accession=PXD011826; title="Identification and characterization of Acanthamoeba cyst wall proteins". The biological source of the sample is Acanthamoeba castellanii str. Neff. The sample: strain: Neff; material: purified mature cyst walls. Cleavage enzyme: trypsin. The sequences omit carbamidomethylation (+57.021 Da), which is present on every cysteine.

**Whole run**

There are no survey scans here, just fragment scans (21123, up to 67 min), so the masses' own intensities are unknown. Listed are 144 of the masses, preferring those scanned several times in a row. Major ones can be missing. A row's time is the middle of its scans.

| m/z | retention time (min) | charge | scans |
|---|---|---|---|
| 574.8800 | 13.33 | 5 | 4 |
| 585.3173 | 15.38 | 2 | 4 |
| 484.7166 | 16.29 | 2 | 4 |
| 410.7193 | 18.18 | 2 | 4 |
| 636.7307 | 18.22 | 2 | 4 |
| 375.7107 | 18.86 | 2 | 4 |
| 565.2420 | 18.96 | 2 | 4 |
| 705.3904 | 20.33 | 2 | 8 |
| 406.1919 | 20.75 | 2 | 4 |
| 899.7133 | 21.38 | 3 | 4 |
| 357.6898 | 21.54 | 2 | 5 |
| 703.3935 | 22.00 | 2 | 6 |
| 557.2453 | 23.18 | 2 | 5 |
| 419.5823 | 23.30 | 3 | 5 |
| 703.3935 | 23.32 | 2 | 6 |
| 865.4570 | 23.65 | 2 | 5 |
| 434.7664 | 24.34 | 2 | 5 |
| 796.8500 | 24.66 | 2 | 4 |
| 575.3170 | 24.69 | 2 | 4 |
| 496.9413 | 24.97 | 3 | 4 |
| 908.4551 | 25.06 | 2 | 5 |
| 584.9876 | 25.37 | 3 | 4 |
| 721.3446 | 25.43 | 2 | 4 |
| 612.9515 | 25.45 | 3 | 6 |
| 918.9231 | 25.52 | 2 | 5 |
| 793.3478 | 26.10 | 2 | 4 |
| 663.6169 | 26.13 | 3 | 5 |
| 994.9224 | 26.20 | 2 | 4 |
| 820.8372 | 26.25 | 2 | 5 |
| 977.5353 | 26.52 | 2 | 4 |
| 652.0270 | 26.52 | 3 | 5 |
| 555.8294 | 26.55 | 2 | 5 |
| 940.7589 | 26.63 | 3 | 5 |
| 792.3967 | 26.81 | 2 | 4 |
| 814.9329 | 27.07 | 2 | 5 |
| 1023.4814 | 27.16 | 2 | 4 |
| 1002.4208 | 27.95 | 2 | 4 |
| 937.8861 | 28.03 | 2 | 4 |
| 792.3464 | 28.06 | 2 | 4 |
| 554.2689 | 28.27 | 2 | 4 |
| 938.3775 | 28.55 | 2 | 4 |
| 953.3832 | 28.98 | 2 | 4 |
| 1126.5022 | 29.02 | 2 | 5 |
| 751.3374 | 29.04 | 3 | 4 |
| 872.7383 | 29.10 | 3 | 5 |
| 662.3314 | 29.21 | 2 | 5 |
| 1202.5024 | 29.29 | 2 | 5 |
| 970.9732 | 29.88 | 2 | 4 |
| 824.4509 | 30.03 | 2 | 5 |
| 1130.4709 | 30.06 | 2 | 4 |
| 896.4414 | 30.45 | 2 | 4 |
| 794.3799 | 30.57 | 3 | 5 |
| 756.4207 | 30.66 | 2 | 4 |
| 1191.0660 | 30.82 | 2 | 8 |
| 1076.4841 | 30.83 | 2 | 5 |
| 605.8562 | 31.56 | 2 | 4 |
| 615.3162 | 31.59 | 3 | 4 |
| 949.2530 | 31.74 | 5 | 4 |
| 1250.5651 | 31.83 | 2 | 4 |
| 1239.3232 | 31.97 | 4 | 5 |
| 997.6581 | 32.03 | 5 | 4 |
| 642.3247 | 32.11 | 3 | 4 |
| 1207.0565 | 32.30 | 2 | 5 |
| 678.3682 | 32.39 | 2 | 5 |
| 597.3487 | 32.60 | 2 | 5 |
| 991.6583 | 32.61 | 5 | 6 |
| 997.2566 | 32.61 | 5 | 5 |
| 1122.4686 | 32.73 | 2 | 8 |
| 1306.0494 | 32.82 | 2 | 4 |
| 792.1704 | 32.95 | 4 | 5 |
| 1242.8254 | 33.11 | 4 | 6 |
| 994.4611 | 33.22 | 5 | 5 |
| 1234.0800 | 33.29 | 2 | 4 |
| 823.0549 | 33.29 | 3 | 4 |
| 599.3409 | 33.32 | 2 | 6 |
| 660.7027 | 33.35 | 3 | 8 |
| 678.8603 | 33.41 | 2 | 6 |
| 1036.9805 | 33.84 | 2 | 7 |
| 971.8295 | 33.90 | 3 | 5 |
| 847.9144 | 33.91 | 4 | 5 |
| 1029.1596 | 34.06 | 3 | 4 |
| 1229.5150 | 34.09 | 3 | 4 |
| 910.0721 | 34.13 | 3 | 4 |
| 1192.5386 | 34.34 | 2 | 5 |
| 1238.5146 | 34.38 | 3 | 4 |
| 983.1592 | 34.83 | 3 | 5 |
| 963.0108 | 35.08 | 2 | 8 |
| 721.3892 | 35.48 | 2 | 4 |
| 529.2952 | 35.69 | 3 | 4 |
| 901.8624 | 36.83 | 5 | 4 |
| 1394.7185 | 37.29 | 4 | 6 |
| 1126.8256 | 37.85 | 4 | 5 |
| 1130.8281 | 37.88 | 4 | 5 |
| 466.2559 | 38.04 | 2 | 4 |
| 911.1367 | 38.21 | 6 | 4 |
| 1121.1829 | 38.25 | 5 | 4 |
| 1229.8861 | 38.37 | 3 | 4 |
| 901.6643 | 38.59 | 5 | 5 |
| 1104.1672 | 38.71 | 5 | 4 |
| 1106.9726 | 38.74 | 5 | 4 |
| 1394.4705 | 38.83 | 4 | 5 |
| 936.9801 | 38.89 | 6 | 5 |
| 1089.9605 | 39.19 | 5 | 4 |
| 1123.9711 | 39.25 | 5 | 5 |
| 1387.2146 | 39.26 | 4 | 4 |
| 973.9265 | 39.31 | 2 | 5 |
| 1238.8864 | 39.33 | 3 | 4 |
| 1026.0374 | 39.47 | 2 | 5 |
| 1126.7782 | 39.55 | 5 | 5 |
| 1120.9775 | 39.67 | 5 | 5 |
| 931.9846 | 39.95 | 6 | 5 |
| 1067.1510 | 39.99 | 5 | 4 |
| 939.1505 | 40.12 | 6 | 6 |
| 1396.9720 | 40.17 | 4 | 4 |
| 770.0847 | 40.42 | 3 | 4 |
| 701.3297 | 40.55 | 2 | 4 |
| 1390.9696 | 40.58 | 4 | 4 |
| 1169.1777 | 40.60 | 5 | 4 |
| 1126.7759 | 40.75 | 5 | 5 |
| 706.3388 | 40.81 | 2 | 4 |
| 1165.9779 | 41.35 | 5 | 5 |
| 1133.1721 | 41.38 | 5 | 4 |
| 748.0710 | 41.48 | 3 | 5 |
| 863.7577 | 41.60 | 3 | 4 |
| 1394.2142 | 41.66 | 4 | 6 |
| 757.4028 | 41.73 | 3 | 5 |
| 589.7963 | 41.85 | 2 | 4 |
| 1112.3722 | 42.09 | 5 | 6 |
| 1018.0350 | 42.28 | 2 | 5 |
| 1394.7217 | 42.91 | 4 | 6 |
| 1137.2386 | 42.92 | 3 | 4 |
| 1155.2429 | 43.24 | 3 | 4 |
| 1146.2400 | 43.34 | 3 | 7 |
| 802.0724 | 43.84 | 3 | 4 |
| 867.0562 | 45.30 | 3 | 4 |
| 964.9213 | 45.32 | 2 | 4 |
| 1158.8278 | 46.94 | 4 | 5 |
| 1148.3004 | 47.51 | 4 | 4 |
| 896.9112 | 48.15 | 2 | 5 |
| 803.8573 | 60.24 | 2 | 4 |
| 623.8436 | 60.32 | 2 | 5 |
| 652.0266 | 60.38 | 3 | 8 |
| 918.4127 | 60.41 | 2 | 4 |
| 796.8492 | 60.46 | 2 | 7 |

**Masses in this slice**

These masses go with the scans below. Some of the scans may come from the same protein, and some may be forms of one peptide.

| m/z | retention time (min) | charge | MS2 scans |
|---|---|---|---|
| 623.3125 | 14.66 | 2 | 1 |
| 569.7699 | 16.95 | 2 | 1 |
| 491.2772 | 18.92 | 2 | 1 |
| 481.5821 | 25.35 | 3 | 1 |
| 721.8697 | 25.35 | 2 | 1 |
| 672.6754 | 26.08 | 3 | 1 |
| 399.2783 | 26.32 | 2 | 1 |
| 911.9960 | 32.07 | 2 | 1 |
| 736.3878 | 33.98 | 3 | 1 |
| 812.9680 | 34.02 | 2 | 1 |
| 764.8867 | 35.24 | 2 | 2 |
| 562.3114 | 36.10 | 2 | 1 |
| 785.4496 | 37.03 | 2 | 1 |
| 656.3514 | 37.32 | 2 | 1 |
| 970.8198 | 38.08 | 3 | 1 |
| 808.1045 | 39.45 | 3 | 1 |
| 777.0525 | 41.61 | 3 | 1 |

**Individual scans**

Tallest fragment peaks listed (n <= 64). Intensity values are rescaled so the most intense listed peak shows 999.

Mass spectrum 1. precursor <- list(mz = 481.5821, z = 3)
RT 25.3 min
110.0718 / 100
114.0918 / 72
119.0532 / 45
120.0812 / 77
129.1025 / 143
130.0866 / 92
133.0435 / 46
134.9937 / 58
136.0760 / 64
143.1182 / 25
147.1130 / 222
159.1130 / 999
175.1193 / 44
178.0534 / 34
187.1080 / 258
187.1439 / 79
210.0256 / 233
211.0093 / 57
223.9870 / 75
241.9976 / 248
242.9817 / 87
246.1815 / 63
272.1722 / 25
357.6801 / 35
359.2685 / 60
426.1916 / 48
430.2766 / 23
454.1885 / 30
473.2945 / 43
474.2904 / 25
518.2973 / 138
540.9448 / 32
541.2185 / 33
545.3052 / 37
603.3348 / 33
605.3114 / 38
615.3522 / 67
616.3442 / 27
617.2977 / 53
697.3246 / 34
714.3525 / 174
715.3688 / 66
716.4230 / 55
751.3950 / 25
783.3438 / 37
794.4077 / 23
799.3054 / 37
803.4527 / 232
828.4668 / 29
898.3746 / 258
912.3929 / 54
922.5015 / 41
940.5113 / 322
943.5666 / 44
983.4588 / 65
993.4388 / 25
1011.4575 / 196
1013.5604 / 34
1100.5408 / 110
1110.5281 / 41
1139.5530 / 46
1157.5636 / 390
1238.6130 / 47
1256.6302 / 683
Likeliest peptide: SVVGCHSLEDLVK
ID confidence: 99%
Runners-up: nothing close
Source protein: 6-phosphogluconate dehydrogenase, decarboxylating (ACA1_191560, L8GP85)
Peak identities: 110.0718 [imm(H)]; 129.1025 [y1-H2O]; 130.0866 [y1-NH3]; 133.0435 [imm(C(cam))]; 147.1130 [y1]; 159.1130 [a2]; 187.1080 [b2]; 246.1815 [y2]; 359.2685 [y3]; 454.1885 [internal VGCH]; 474.2904 [y4]; 603.3348 [y5]; 716.4230 [y6]; 803.4527 [y7]; 922.5015 [y8-H2O]; 940.5113 [y8]; 1100.5408 [y9]; 1139.5530 [y10-H2O]; 1157.5636 [y10]; 1238.6130 [y11-H2O]; 1256.6302 [y11]

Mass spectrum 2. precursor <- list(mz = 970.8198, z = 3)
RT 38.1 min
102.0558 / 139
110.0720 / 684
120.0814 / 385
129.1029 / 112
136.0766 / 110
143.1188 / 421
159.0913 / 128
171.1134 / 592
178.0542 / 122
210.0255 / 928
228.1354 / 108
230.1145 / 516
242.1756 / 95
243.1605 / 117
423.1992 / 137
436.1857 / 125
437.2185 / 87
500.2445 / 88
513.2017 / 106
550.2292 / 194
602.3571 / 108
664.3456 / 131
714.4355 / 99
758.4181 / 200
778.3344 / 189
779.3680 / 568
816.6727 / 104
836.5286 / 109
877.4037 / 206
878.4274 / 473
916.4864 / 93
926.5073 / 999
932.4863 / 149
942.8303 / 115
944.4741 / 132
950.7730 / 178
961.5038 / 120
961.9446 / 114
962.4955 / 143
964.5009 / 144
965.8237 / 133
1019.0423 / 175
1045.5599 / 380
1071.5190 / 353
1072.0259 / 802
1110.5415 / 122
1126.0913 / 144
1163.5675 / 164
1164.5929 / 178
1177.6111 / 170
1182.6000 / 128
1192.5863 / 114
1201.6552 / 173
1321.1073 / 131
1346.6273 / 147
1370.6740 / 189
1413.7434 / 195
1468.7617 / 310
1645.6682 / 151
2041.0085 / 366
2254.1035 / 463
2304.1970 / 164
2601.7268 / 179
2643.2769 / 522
Likeliest peptide: AVVGEEALTSEDQLYLEFLDKFEHK
ID confidence: 85%
Runners-up: nothing close
Source protein: Vacuolar proton pump subunit B (ACA1_022710, L8H9V1)
Peak identities: 102.0558 [imm(E)]; 110.0720 [imm(H)]; 120.0814 [imm(F)]; 129.1029 [y1-H2O]; 136.0766 [imm(Y)]; 143.1188 [a2]; 171.1134 [b2]; 916.4864 [y7]; 1045.5599 [y8-H2O]; 1071.5190 [y17^2+]; 1072.0259 [y17^2+ iso1]; 1163.5675 [y19^2+]; 1192.5863 [y9]; 1370.6740 [y23^2+]; 1468.7617 [y11]; 2041.0085 [y16]

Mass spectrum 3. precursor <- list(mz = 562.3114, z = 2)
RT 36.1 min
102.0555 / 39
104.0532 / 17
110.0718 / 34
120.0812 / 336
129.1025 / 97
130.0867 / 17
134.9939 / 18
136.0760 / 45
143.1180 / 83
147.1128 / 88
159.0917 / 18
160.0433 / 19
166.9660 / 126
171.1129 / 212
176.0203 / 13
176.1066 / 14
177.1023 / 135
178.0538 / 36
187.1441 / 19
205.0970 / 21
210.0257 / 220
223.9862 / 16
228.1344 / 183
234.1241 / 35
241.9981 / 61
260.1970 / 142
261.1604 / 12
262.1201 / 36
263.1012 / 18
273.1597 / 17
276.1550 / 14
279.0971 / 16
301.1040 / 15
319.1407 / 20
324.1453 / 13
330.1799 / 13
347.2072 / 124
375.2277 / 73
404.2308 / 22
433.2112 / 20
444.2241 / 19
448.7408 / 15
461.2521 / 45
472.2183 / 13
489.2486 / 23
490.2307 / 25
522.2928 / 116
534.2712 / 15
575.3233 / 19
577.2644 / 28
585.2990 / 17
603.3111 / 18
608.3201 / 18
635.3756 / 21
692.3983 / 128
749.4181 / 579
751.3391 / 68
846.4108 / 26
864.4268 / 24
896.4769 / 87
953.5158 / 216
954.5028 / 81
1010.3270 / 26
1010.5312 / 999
Likeliest peptide: IGGFGGLFDLK
ID confidence: 99%
Runners-up: nothing close
Source protein: Phosphoribosylformylglycinamidine cyclo-ligase (ACA1_270360, L8H537)
Peak identities: 120.0812 [imm(F)]; 129.1025 [y1-H2O]; 130.0867 [y1-NH3]; 143.1180 [a2]; 147.1128 [y1]; 171.1129 [b2]; 177.1023 [internal GF-CO]; 205.0970 [internal GF]; 228.1344 [b3]; 260.1970 [y2]; 261.1604 [internal LF]; 262.1201 [internal GGF]; 263.1012 [internal FD]; 319.1407 [internal GGFG]; 375.2277 [y3]; 433.2112 [internal GLFD]; 461.2521 [a6]; 489.2486 [b6]; 522.2928 [y4]; 635.3756 [y5]; 692.3983 [y6]; 749.4181 [y7]; 846.4108 [b9-H2O]; 864.4268 [b9]; 953.5158 [y9]; 1010.5312 [y10]

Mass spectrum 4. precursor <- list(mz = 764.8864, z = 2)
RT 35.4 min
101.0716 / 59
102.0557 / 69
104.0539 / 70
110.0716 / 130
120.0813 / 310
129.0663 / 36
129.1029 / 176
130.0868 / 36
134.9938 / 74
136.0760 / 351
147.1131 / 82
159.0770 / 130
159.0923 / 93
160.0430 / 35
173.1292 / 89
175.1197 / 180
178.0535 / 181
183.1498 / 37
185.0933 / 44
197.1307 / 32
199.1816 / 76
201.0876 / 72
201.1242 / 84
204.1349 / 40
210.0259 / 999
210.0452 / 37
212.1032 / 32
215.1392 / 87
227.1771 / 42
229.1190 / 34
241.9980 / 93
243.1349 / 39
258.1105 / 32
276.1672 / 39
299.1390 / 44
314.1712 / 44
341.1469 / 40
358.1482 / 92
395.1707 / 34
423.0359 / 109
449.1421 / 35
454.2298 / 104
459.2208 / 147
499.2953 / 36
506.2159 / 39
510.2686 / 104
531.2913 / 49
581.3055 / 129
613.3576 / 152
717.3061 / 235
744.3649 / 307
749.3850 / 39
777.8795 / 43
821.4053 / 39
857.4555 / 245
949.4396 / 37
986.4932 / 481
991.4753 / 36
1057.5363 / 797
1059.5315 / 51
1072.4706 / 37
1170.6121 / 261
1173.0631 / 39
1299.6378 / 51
Likeliest peptide: TGAELAELYASFTR
ID confidence: 99%
Runners-up: nothing close
Source protein: phosphopyruvate hydratase (ACA1_275720, L8GRZ9)
Peak identities: 101.0716 [internal GA-CO]; 102.0557 [imm(E)]; 120.0813 [imm(F)]; 129.0663 [internal GA]; 136.0760 [imm(Y)]; 159.0770 [b2]; 175.1197 [y1]; 201.0876 [internal AE]; 212.1032 [b3-H2O]; 215.1392 [internal EL-CO]; 243.1349 [internal EL]; 258.1105 [internal GAE]; 276.1672 [y2]; 314.1712 [internal AEL]; 341.1469 [b4-H2O]; 454.2298 [b5-H2O]; 510.2686 [y4]; 581.3055 [y5]; 744.3649 [y6]; 857.4555 [y7]; 986.4932 [y8]; 1057.5363 [y9]; 1170.6121 [y10]

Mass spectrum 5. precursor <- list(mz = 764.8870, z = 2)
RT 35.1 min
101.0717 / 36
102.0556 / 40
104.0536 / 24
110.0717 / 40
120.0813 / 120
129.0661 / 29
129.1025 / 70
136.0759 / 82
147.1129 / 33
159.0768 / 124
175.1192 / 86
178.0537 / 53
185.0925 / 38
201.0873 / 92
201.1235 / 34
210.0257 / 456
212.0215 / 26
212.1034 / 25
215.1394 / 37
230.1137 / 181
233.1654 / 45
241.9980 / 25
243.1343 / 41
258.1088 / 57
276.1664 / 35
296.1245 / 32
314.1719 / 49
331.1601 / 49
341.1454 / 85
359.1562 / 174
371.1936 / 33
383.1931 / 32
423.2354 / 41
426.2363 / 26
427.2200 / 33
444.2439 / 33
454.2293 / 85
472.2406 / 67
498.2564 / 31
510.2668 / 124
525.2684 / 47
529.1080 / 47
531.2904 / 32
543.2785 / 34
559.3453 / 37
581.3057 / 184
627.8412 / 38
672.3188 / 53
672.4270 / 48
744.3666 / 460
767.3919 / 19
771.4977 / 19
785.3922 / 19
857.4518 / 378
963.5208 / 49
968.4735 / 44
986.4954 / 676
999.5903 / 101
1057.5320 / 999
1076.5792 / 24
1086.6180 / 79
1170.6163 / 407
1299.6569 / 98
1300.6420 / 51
Same precursor as scan 4 and at about the same time. Recurring here: that scan's y2, y4, y5, y6, y7, y8, y9 and y10.
Likeliest peptide: TGAELAELYASFTR
ID confidence: 99%
Runners-up: nothing close
Source protein: phosphopyruvate hydratase (ACA1_275720, L8GRZ9)
Peak identities: 101.0717 [internal GA-CO]; 102.0556 [imm(E)]; 120.0813 [imm(F)]; 129.0661 [internal GA]; 136.0759 [imm(Y)]; 159.0768 [b2]; 175.1192 [y1]; 201.0873 [internal AE]; 212.1034 [b3-H2O]; 215.1394 [internal EL-CO]; 230.1137 [b3]; 243.1343 [internal EL]; 258.1088 [internal GAE]; 276.1664 [y2]; 314.1719 [internal AEL]; 331.1601 [a4]; 341.1454 [b4-H2O]; 359.1562 [b4]; 371.1936 [internal GAEL]; 423.2354 [y3]; 444.2439 [a5]; 454.2293 [b5-H2O]; 472.2406 [b5]; 510.2668 [y4]; 525.2684 [b6-H2O]; 543.2785 [b6]; 581.3057 [y5]; 672.3188 [b7]; 744.3666 [y6]; 767.3919 [b8-H2O]; 857.4518 [y7]; 986.4954 [y8]; 1057.5320 [y9]; 1170.6163 [y10]; 1299.6569 [y11]

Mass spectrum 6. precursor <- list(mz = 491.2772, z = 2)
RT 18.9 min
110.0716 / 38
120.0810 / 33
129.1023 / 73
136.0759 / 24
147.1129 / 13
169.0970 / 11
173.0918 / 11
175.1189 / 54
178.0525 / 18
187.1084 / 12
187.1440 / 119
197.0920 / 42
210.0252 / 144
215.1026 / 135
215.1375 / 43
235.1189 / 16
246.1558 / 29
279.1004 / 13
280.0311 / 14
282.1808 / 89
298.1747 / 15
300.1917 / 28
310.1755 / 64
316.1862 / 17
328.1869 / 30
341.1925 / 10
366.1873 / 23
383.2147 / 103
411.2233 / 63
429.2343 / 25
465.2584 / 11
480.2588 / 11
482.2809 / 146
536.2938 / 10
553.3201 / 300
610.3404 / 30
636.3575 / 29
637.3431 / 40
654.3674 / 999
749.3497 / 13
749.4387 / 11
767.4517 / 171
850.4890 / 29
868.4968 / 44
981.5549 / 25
Likeliest peptide: [+42.0106]-ATITAVHAR
ID confidence: 99%
Runners-up: nothing close
Source protein: phosphopyruvate hydratase (ACA1_275720, L8GRZ9)
Peak identities: 110.0716 [imm(H)]; 173.0918 [internal TA]; 175.1189 [y1]; 187.1084 [a2]; 187.1440 [internal TI-CO]; 197.0920 [b2-H2O]; 215.1026 [b2]; 215.1375 [internal TI]; 246.1558 [y2]; 298.1747 [internal TIT-H2O]; 300.1917 [a3]; 310.1755 [b3-H2O]; 316.1862 [internal TIT]; 328.1869 [b3]; 366.1873 [y3-NH3]; 383.2147 [y3]; 411.2233 [b4-H2O]; 429.2343 [b4]; 465.2584 [y4-NH3]; 482.2809 [y4]; 536.2938 [y5-NH3]; 553.3201 [y5]; 636.3575 [y6-H2O]; 637.3431 [y6-NH3]; 654.3674 [y6]; 749.4387 [y7-H2O]; 767.4517 [y7]; 850.4890 [y8-H2O]; 868.4968 [y8]

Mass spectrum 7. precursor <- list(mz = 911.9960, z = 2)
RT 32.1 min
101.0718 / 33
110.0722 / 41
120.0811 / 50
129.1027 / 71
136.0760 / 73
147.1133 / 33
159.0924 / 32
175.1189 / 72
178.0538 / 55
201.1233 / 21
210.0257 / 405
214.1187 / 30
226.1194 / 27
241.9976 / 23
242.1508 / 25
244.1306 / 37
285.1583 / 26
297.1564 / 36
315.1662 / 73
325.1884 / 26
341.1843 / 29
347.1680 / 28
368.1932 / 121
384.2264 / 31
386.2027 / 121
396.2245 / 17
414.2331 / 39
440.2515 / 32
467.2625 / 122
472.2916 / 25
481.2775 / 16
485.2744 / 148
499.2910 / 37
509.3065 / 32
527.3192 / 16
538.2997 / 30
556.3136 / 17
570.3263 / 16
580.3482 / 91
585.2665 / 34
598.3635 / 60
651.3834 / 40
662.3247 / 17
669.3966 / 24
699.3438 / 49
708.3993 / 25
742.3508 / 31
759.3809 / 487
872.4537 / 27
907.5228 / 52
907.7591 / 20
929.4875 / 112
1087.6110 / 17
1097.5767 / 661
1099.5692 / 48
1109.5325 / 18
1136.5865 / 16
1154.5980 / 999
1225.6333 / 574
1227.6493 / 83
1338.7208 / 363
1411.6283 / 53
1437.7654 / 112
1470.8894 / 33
Likeliest peptide: TAAAAVLAGPAGLPPFAGDR
ID confidence: 99%
Runners-up: nothing close
Source protein: 6-phosphogluconate dehydrogenase, decarboxylating (ACA1_191560, L8GP85)
Peak identities: 120.0811 [imm(F)]; 175.1189 [y1]; 214.1187 [internal AAA]; 226.1194 [b3-H2O]; 242.1508 [internal AAV]; 244.1306 [b3]; 285.1583 [internal AAAA]; 297.1564 [b4-H2O]; 315.1662 [b4]; 347.1680 [y3]; 368.1932 [b5-H2O]; 386.2027 [b5]; 467.2625 [b6-H2O]; 485.2744 [b6]; 580.3482 [b7-H2O]; 585.2665 [internal PPFAGD]; 598.3635 [b7]; 651.3834 [b8-H2O]; 662.3247 [y6]; 669.3966 [b8]; 708.3993 [b9-H2O]; 742.3508 [y7-NH3]; 759.3809 [y7]; 872.4537 [y8]; 929.4875 [y9]; 1097.5767 [y11]; 1136.5865 [y12-H2O]; 1154.5980 [y12]; 1225.6333 [y13]; 1338.7208 [y14]; 1437.7654 [y15]

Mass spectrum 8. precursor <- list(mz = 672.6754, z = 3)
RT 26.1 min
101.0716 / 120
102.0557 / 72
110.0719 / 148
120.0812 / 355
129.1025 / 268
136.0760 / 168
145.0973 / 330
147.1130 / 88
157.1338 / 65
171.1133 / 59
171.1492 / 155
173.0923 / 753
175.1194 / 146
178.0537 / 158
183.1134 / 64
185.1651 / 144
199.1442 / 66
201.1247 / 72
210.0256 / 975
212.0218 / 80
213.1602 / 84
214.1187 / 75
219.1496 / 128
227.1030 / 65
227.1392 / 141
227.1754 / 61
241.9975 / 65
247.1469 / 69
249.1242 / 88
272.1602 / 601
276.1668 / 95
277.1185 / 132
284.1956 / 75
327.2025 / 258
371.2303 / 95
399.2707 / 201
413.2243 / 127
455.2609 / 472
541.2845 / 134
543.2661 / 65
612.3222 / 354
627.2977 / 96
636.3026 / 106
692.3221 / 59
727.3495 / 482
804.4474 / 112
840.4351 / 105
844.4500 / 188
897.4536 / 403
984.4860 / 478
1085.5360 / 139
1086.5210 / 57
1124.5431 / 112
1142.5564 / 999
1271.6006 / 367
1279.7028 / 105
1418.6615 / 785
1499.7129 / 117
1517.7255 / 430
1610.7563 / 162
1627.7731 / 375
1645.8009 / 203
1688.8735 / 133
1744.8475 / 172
Likeliest peptide: TAVVQVFEGTSGIDAQHTR
ID confidence: 99%
Runners-up: nothing close
Source protein: Vacuolar proton pump subunit B (ACA1_022710, L8H9V1)
Peak identities: 101.0716 [imm(Q)]; 102.0557 [imm(E)]; 110.0719 [imm(H)]; 120.0812 [imm(F)]; 145.0973 [a2]; 171.1133 [internal AV]; 171.1492 [internal VV-CO]; 173.0923 [b2]; 175.1194 [y1]; 199.1442 [internal VV]; 249.1242 [internal FE-CO]; 272.1602 [b3]; 276.1668 [y2]; 277.1185 [internal FE]; 327.2025 [internal VVQ]; 371.2303 [b4]; 413.2243 [y3]; 541.2845 [y4]; 543.2661 [y10^2+]; 612.3222 [y5]; 627.2977 [y12-H2O^2+]; 636.3026 [y12^2+]; 727.3495 [y6]; 840.4351 [y7]; 897.4536 [y8]; 984.4860 [y9]; 1085.5360 [y10]; 1124.5431 [y11-H2O]; 1142.5564 [y11]; 1271.6006 [y12]; 1418.6615 [y13]; 1499.7129 [y14-H2O]; 1517.7255 [y14]; 1627.7731 [y15-H2O]; 1645.8009 [y15]; 1744.8475 [y16]

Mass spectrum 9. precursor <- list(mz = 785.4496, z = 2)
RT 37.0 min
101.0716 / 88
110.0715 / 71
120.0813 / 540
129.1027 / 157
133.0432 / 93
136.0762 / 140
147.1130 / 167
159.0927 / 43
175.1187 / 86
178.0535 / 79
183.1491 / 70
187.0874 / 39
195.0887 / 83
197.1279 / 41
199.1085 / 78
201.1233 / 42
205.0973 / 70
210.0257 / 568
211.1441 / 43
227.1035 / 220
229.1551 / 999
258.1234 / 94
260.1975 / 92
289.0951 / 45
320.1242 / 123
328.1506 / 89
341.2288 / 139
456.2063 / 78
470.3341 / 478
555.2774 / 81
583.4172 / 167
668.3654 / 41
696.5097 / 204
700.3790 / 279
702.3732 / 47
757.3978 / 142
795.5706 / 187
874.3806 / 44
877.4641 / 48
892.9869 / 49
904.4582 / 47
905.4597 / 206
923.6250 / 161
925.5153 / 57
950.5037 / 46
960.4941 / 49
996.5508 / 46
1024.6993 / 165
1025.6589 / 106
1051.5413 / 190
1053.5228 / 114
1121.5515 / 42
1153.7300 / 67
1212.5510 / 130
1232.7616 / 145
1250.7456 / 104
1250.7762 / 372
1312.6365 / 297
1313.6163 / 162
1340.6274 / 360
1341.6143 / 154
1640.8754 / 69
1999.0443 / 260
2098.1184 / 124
Likeliest peptide: FGDPETQVILPLLK
ID confidence: 99%
Runners-up: nothing close
Source protein: Phosphoribosylformylglycinamidine cyclo-ligase (ACA1_270360, L8H537)
Peak identities: 101.0716 [imm(Q)]; 120.0813 [imm(F)]; 129.1027 [y1-H2O]; 147.1130 [y1]; 187.0874 [b2-H2O]; 205.0973 [b2]; 260.1975 [y2]; 320.1242 [b3]; 328.1506 [internal PET]; 456.2063 [internal PETQ]; 470.3341 [y4]; 555.2774 [internal PETQV]; 583.4172 [y5]; 668.3654 [internal PETQVI]; 696.5097 [y6]; 795.5706 [y7]; 923.6250 [y8]; 1153.7300 [y10]; 1232.7616 [y11-H2O]; 1250.7762 [y11]

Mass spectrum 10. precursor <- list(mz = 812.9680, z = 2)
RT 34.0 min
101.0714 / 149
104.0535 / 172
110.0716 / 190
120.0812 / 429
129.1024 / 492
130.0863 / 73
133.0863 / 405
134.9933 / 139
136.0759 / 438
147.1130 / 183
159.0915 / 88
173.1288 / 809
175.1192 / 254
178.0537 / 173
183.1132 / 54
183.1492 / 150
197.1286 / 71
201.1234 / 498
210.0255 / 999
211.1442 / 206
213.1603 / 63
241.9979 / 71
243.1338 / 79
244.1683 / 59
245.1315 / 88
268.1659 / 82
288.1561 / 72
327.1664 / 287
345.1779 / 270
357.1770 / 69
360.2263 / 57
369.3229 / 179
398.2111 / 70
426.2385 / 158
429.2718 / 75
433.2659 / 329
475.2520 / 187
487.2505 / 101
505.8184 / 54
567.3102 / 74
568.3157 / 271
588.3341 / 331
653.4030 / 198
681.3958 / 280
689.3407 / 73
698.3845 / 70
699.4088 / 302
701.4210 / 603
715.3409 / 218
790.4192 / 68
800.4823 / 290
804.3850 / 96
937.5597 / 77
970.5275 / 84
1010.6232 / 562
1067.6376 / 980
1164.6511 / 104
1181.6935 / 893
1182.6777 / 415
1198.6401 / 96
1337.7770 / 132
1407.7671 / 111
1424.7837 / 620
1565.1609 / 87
Likeliest peptide: TVSGVNGPLVILDNVK
ID confidence: 99%
Runners-up: nothing close
Source protein: Vacuolar proton pump subunit B (ACA1_022710, L8H9V1)
Peak identities: 129.1024 [y1-H2O]; 130.0863 [y1-NH3]; 147.1130 [y1]; 173.1288 [a2]; 183.1132 [b2-H2O]; 183.1492 [internal PL-CO]; 201.1234 [b2]; 211.1442 [internal PL]; 213.1603 [internal LV]; 268.1659 [internal GPL]; 288.1561 [b3]; 327.1664 [b4-H2O]; 345.1779 [b4]; 360.2263 [y3]; 426.2385 [b5-H2O]; 475.2520 [y4]; 505.8184 [y9^2+]; 588.3341 [y5]; 701.4210 [y6]; 800.4823 [y7]; 1010.6232 [y9]; 1067.6376 [y10]; 1164.6511 [y11-NH3]; 1181.6935 [y11]; 1337.7770 [y13]; 1407.7671 [y14-NH3]

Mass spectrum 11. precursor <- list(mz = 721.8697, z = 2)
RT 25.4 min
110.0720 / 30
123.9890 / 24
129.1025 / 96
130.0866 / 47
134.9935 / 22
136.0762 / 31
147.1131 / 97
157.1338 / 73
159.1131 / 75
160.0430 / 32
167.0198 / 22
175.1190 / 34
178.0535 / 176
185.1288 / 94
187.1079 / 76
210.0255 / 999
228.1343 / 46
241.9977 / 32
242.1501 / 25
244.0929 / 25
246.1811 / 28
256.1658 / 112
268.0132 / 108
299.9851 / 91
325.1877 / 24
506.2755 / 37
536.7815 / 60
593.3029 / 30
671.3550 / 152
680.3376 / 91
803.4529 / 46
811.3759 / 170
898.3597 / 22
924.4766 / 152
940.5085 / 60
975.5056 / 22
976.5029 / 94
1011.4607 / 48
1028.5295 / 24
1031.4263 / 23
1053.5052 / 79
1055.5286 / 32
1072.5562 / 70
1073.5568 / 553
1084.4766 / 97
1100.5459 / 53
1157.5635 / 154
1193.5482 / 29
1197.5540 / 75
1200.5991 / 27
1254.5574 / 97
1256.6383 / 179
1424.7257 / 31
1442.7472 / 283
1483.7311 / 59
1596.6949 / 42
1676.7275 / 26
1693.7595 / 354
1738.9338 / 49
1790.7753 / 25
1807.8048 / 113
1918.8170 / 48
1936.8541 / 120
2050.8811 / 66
Same neutral mass as scan 1, at another charge and at about the same time. Shared peaks include scan 1's b2, y1, y2, y7, y8, y9, y10 and y11.
Likeliest peptide: SVVGCHSLEDLVK
ID confidence: 99%
Runners-up: nothing close
Source protein: 6-phosphogluconate dehydrogenase, decarboxylating (ACA1_191560, L8GP85)
Peak identities: 110.0720 [imm(H)]; 129.1025 [y1-H2O]; 130.0866 [y1-NH3]; 147.1131 [y1]; 159.1131 [a2]; 187.1079 [b2]; 246.1811 [y2]; 325.1877 [b4-H2O]; 803.4529 [y7]; 940.5085 [y8]; 1084.4766 [b10]; 1100.5459 [y9]; 1157.5635 [y10]; 1197.5540 [b11]; 1256.6383 [y11]
Further peaks fit a co-eluting peptide: LAGM[+15.9949]EIMSSPSFR, 2+, precursor 721.34. Ions: 175.1190 [y1]; 185.1288 [b2]; 242.1501 [b3]; 506.2755 [y4]; 593.3029 [y5]; 680.3376 [y6]; 811.3759 [y7]; 1053.5052 [y9]

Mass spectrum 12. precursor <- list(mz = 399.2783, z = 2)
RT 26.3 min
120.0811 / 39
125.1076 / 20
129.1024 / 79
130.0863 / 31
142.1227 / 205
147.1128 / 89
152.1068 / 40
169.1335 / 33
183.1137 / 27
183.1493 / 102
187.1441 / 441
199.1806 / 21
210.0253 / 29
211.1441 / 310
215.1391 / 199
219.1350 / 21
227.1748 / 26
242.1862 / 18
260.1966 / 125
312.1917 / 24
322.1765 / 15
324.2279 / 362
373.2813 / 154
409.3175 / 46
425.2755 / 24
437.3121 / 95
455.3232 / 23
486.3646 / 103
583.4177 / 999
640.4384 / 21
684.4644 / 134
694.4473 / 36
Likeliest peptide: ITPLILK
ID confidence: 99%
Runners-up: nothing close
Source protein: Uncharacterized protein (ACA1_182010, L8H811)
Peak identities: 129.1024 [y1-H2O]; 130.0863 [y1-NH3]; 147.1128 [y1]; 183.1493 [internal PL-CO]; 187.1441 [a2]; 199.1806 [internal LI-CO]; 211.1441 [internal PL]; 215.1391 [b2]; 227.1748 [internal LI]; 242.1862 [y2-H2O]; 260.1966 [y2]; 312.1917 [b3]; 324.2279 [internal PLI]; 373.2813 [y3]; 425.2755 [b4]; 437.3121 [internal PLIL]; 486.3646 [y4]; 583.4177 [y5]; 684.4644 [y6]

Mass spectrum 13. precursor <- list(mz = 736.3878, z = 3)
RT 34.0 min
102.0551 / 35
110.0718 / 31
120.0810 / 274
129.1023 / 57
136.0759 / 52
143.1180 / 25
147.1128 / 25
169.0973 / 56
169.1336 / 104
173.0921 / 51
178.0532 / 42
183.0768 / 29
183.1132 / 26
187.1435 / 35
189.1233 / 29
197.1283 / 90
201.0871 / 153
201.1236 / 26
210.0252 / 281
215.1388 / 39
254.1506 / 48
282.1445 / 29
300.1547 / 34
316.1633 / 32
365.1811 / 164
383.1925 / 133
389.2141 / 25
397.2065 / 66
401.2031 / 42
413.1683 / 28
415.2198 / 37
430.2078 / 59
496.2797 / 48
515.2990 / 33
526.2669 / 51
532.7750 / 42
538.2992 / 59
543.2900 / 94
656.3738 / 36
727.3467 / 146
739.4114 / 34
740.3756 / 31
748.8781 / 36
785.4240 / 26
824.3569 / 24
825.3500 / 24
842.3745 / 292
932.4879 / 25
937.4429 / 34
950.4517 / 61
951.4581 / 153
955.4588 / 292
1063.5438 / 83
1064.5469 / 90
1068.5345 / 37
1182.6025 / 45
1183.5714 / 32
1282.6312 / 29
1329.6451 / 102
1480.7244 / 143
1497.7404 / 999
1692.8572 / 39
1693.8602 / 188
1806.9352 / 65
Likeliest peptide: EAVTLPVPAFNIIN[+0.9840]GGSHAGNK
ID confidence: 99%
Runners-up: nothing close
Source protein: phosphopyruvate hydratase (ACA1_275720, L8GRZ9)
Peak identities: 102.0551 [a1]; 110.0718 [imm(H)]; 120.0810 [imm(F)]; 129.1023 [y1-H2O]; 147.1128 [y1]; 169.0973 [internal PA]; 169.1336 [internal PV-CO]; 173.0921 [a2]; 183.0768 [b2-H2O]; 183.1132 [internal VT-H2O]; 187.1435 [internal TL-CO]; 197.1283 [internal PV]; 201.0871 [b2]; 201.1236 [internal VT]; 215.1388 [internal TL]; 282.1445 [b3-H2O]; 300.1547 [b3]; 316.1633 [internal PAF]; 383.1925 [b4-H2O]; 389.2141 [y4]; 401.2031 [b4]; 430.2078 [internal PAFN]; 496.2797 [b5-H2O]; 526.2669 [y5]; 543.2900 [internal PAFNI]; 656.3738 [internal PAFNII]; 727.3467 [y8]; 740.3756 [y15-H2O^2+]; 824.3569 [y9-H2O]; 825.3500 [y9-NH3]; 842.3745 [y9]; 937.4429 [y10-H2O]; 955.4588 [y10]; 1068.5345 [y11]; 1329.6451 [y13]; 1480.7244 [y15-NH3]; 1497.7404 [y15]; 1693.8602 [y17]; 1806.9352 [y18]

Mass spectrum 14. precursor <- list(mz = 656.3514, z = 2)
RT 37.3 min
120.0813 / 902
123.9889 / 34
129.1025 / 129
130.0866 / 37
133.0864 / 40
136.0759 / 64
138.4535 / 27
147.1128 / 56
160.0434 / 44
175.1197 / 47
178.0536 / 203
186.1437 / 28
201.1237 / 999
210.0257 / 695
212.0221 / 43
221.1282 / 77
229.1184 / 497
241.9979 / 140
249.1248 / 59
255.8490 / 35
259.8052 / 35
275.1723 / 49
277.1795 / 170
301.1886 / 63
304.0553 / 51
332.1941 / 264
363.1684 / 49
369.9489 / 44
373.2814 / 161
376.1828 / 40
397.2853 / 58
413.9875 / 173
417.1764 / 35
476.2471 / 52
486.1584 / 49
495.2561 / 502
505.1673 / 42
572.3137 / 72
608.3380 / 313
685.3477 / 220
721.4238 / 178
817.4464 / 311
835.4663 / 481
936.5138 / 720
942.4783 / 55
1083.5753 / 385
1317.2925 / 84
Likeliest peptide: DLFTNLLYGQK
ID confidence: 99%
Runners-up: nothing close
Source protein: Uncharacterized protein (ACA1_061110, L8GXT4)
Peak identities: 120.0813 [imm(F)]; 129.1025 [y1-H2O]; 130.0866 [y1-NH3]; 136.0759 [imm(Y)]; 147.1128 [y1]; 201.1237 [a2]; 221.1282 [internal FT-CO]; 229.1184 [b2]; 249.1248 [internal FT]; 275.1723 [y2]; 332.1941 [y3]; 363.1684 [internal FTN]; 376.1828 [b3]; 476.2471 [internal LFTN]; 495.2561 [y4]; 608.3380 [y5]; 721.4238 [y6]; 817.4464 [b7]; 835.4663 [y7]; 936.5138 [y8]; 1083.5753 [y9]

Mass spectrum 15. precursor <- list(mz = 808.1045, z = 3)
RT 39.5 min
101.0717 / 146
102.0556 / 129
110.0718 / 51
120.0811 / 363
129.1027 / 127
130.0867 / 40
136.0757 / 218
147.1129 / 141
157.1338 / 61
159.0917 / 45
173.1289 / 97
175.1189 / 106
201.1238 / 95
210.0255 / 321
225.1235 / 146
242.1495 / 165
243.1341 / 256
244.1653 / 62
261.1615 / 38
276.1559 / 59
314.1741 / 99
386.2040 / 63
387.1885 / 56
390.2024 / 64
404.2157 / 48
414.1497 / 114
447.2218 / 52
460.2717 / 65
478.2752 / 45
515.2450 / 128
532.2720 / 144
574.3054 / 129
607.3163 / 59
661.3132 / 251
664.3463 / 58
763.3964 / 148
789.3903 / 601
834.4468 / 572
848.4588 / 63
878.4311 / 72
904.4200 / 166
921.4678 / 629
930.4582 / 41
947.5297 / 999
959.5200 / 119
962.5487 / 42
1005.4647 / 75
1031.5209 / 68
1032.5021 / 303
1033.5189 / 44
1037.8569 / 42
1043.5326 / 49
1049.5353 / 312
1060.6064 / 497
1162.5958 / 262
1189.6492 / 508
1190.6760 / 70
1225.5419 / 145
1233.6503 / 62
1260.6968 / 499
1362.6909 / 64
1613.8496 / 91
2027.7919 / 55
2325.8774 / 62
Likeliest peptide: VQHLEGVALIEAIQLFEQQEK
ID confidence: 99%
Runners-up: nothing close
Source protein: Phosphoribosylformylglycinamidine cyclo-ligase (ACA1_270360, L8H537)
Peak identities: 101.0717 [imm(Q)]; 102.0556 [imm(E)]; 110.0718 [imm(H)]; 120.0811 [imm(F)]; 129.1027 [y1-H2O]; 130.0867 [y1-NH3]; 147.1129 [y1]; 225.1235 [internal LE-H2O]; 242.1495 [internal IQ]; 243.1341 [internal LE]; 261.1615 [internal LF]; 276.1559 [y2]; 386.2040 [y3-H2O]; 387.1885 [y3-NH3]; 390.2024 [internal LFE]; 404.2157 [y3]; 460.2717 [b4-H2O]; 478.2752 [b4]; 515.2450 [y4-NH3]; 532.2720 [y4]; 607.3163 [b5]; 661.3132 [y5]; 664.3463 [b6]; 763.3964 [b7]; 834.4468 [b8]; 921.4678 [y7]; 947.5297 [b9]; 1031.5209 [y8-H2O]; 1032.5021 [y8-NH3]; 1049.5353 [y8]; 1060.6064 [b10]; 1162.5958 [y9]; 1189.6492 [b11]; 1233.6503 [y10]; 1260.6968 [b12]; 1362.6909 [y11]

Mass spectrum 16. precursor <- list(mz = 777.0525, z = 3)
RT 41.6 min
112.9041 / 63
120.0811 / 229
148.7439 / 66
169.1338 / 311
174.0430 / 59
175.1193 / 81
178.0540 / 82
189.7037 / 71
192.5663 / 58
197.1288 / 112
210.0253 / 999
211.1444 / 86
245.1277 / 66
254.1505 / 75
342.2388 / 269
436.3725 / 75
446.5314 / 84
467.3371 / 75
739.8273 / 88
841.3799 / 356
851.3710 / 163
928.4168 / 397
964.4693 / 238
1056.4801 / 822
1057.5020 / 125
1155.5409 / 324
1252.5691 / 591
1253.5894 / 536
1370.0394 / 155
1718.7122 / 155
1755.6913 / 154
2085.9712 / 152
Likeliest peptide: LAMQEFMILPVGASSFTEAMR
ID confidence: 90%
Runners-up: nothing close
Source protein: phosphopyruvate hydratase (ACA1_275720, L8GRZ9)
Peak identities: 120.0811 [imm(F)]; 175.1193 [y1]; 254.1505 [internal PVG]; 841.3799 [y7]; 851.3710 [b7]; 928.4168 [y8]; 964.4693 [b8]; 1056.4801 [y10]; 1155.5409 [y11]

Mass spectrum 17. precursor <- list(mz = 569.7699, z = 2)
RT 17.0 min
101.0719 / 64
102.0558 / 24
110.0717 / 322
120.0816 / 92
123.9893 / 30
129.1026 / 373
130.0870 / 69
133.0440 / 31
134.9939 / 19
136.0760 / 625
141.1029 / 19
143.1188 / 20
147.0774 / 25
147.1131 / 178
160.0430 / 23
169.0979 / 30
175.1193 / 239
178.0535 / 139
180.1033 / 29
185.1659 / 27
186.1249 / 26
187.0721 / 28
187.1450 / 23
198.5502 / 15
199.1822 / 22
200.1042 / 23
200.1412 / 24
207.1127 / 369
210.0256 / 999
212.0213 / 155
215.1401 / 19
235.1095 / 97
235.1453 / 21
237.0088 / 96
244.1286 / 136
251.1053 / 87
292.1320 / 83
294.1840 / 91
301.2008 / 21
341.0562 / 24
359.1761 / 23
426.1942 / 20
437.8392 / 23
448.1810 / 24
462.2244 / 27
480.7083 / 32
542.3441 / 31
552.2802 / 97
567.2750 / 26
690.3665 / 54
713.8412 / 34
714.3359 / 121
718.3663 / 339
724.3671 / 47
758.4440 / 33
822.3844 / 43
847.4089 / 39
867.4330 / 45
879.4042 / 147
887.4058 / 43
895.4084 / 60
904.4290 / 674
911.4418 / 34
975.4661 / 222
Likeliest peptide: YAGEGFRNPQ
ID confidence: 98%
Runners-up: nothing close
Source protein: phosphopyruvate hydratase (ACA1_275720, L8GRZ9)
Peak identities: 101.0719 [imm(Q)]; 102.0558 [imm(E)]; 120.0816 [imm(F)]; 136.0760 [imm(Y)]; 147.0774 [y1]; 187.0721 [internal GE]; 207.1127 [a2]; 235.1095 [b2]; 244.1286 [y2]; 292.1320 [b3]; 718.3663 [y6]; 847.4089 [y7]; 887.4058 [y8-NH3]; 895.4084 [b8]; 904.4290 [y8]; 975.4661 [y9]

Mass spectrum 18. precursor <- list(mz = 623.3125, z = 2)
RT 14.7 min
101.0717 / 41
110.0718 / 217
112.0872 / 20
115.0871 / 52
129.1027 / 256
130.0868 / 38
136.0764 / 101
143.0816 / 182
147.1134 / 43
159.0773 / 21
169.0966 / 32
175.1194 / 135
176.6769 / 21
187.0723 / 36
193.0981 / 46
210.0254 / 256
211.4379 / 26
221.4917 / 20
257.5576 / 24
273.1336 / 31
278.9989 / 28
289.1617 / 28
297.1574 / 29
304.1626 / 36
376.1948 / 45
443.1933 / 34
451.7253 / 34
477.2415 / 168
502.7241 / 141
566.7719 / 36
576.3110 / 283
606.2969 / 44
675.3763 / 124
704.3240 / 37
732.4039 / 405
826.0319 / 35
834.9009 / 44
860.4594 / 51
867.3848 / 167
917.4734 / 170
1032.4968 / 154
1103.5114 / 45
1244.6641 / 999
Likeliest peptide: AAADGQGVVTSGGR
ID confidence: 99%
Runners-up: nothing close
Source protein: Phosphoribosylformylglycinamidine cyclo-ligase (ACA1_270360, L8H537)
Peak identities: 101.0717 [imm(Q)]; 112.0872 [imm(R-NH3)]; 115.0871 [a2]; 143.0816 [b2]; 175.1194 [y1]; 289.1617 [y3]; 376.1948 [y4]; 477.2415 [y5]; 576.3110 [y6]; 675.3763 [y7]; 732.4039 [y8]; 860.4594 [y9]; 917.4734 [y10]

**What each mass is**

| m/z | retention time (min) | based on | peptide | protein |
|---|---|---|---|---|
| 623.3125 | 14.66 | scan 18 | AAADGQGVVTSGGR | Phosphoribosylformylglycinamidine cyclo-ligase (L8H537) |
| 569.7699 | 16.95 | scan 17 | YAGEGFRNPQ | phosphopyruvate hydratase (L8GRZ9) |
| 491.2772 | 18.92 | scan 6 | [+42.0106]-ATITAVHAR | phosphopyruvate hydratase (L8GRZ9) |
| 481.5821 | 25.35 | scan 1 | SVVGCHSLEDLVK | 6-phosphogluconate dehydrogenase, decarboxylating (L8GP85) |
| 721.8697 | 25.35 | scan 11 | SVVGCHSLEDLVK | 6-phosphogluconate dehydrogenase, decarboxylating (L8GP85) |
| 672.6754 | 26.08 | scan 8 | TAVVQVFEGTSGIDAQHTR | Vacuolar proton pump subunit B (L8H9V1) |
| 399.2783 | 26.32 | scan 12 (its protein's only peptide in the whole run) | ITPLILK | Uncharacterized protein (L8H811) (rests on one peptide) |
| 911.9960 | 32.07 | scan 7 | TAAAAVLAGPAGLPPFAGDR | 6-phosphogluconate dehydrogenase, decarboxylating (L8GP85) |
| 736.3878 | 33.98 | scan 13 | EAVTLPVPAFNIIN[+0.9840]GGSHAGNK | phosphopyruvate hydratase (L8GRZ9) |
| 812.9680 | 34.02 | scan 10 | TVSGVNGPLVILDNVK | Vacuolar proton pump subunit B (L8H9V1) |
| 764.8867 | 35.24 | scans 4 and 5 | TGAELAELYASFTR | phosphopyruvate hydratase (L8GRZ9) |
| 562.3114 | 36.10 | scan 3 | IGGFGGLFDLK | Phosphoribosylformylglycinamidine cyclo-ligase (L8H537) |
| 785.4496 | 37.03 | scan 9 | FGDPETQVILPLLK | Phosphoribosylformylglycinamidine cyclo-ligase (L8H537) |
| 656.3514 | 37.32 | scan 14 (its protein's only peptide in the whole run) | DLFTNLLYGQK | Uncharacterized protein (L8GXT4) (rests on one peptide) |
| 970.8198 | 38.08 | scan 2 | AVVGEEALTSEDQLYLEFLDKFEHK | Vacuolar proton pump subunit B (L8H9V1) |
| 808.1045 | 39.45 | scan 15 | VQHLEGVALIEAIQLFEQQEK | Phosphoribosylformylglycinamidine cyclo-ligase (L8H537) |
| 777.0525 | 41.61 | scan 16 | LAMQEFMILPVGASSFTEAMR | phosphopyruvate hydratase (L8GRZ9) |

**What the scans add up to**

- Scans 1, 7 and 11: 2 peptides of 6-phosphogluconate dehydrogenase, decarboxylating (ACA1_191560, L8GP85). These scans cover residues 44-56 and 293-312 of its 480 residues.
- Scans 2, 8 and 10: 3 peptides of Vacuolar proton pump subunit B (ACA1_022710, L8H9V1). These scans cover residues 38-53, 82-100 and 410-434 of its 496 residues.
- Scans 3, 9, 15 and 18: 4 peptides of Phosphoribosylformylglycinamidine cyclo-ligase (ACA1_270360, L8H537). These scans cover residues 306-319, 392-405, 627-647 and 708-718 of its 1031 residues.
- Scans 4, 5, 6, 13, 16 and 17: 5 peptides of phosphopyruvate hydratase (ACA1_275720, L8GRZ9). These scans cover residues 2-10, 141-183, 273-286 and 426-435 of its 435 residues.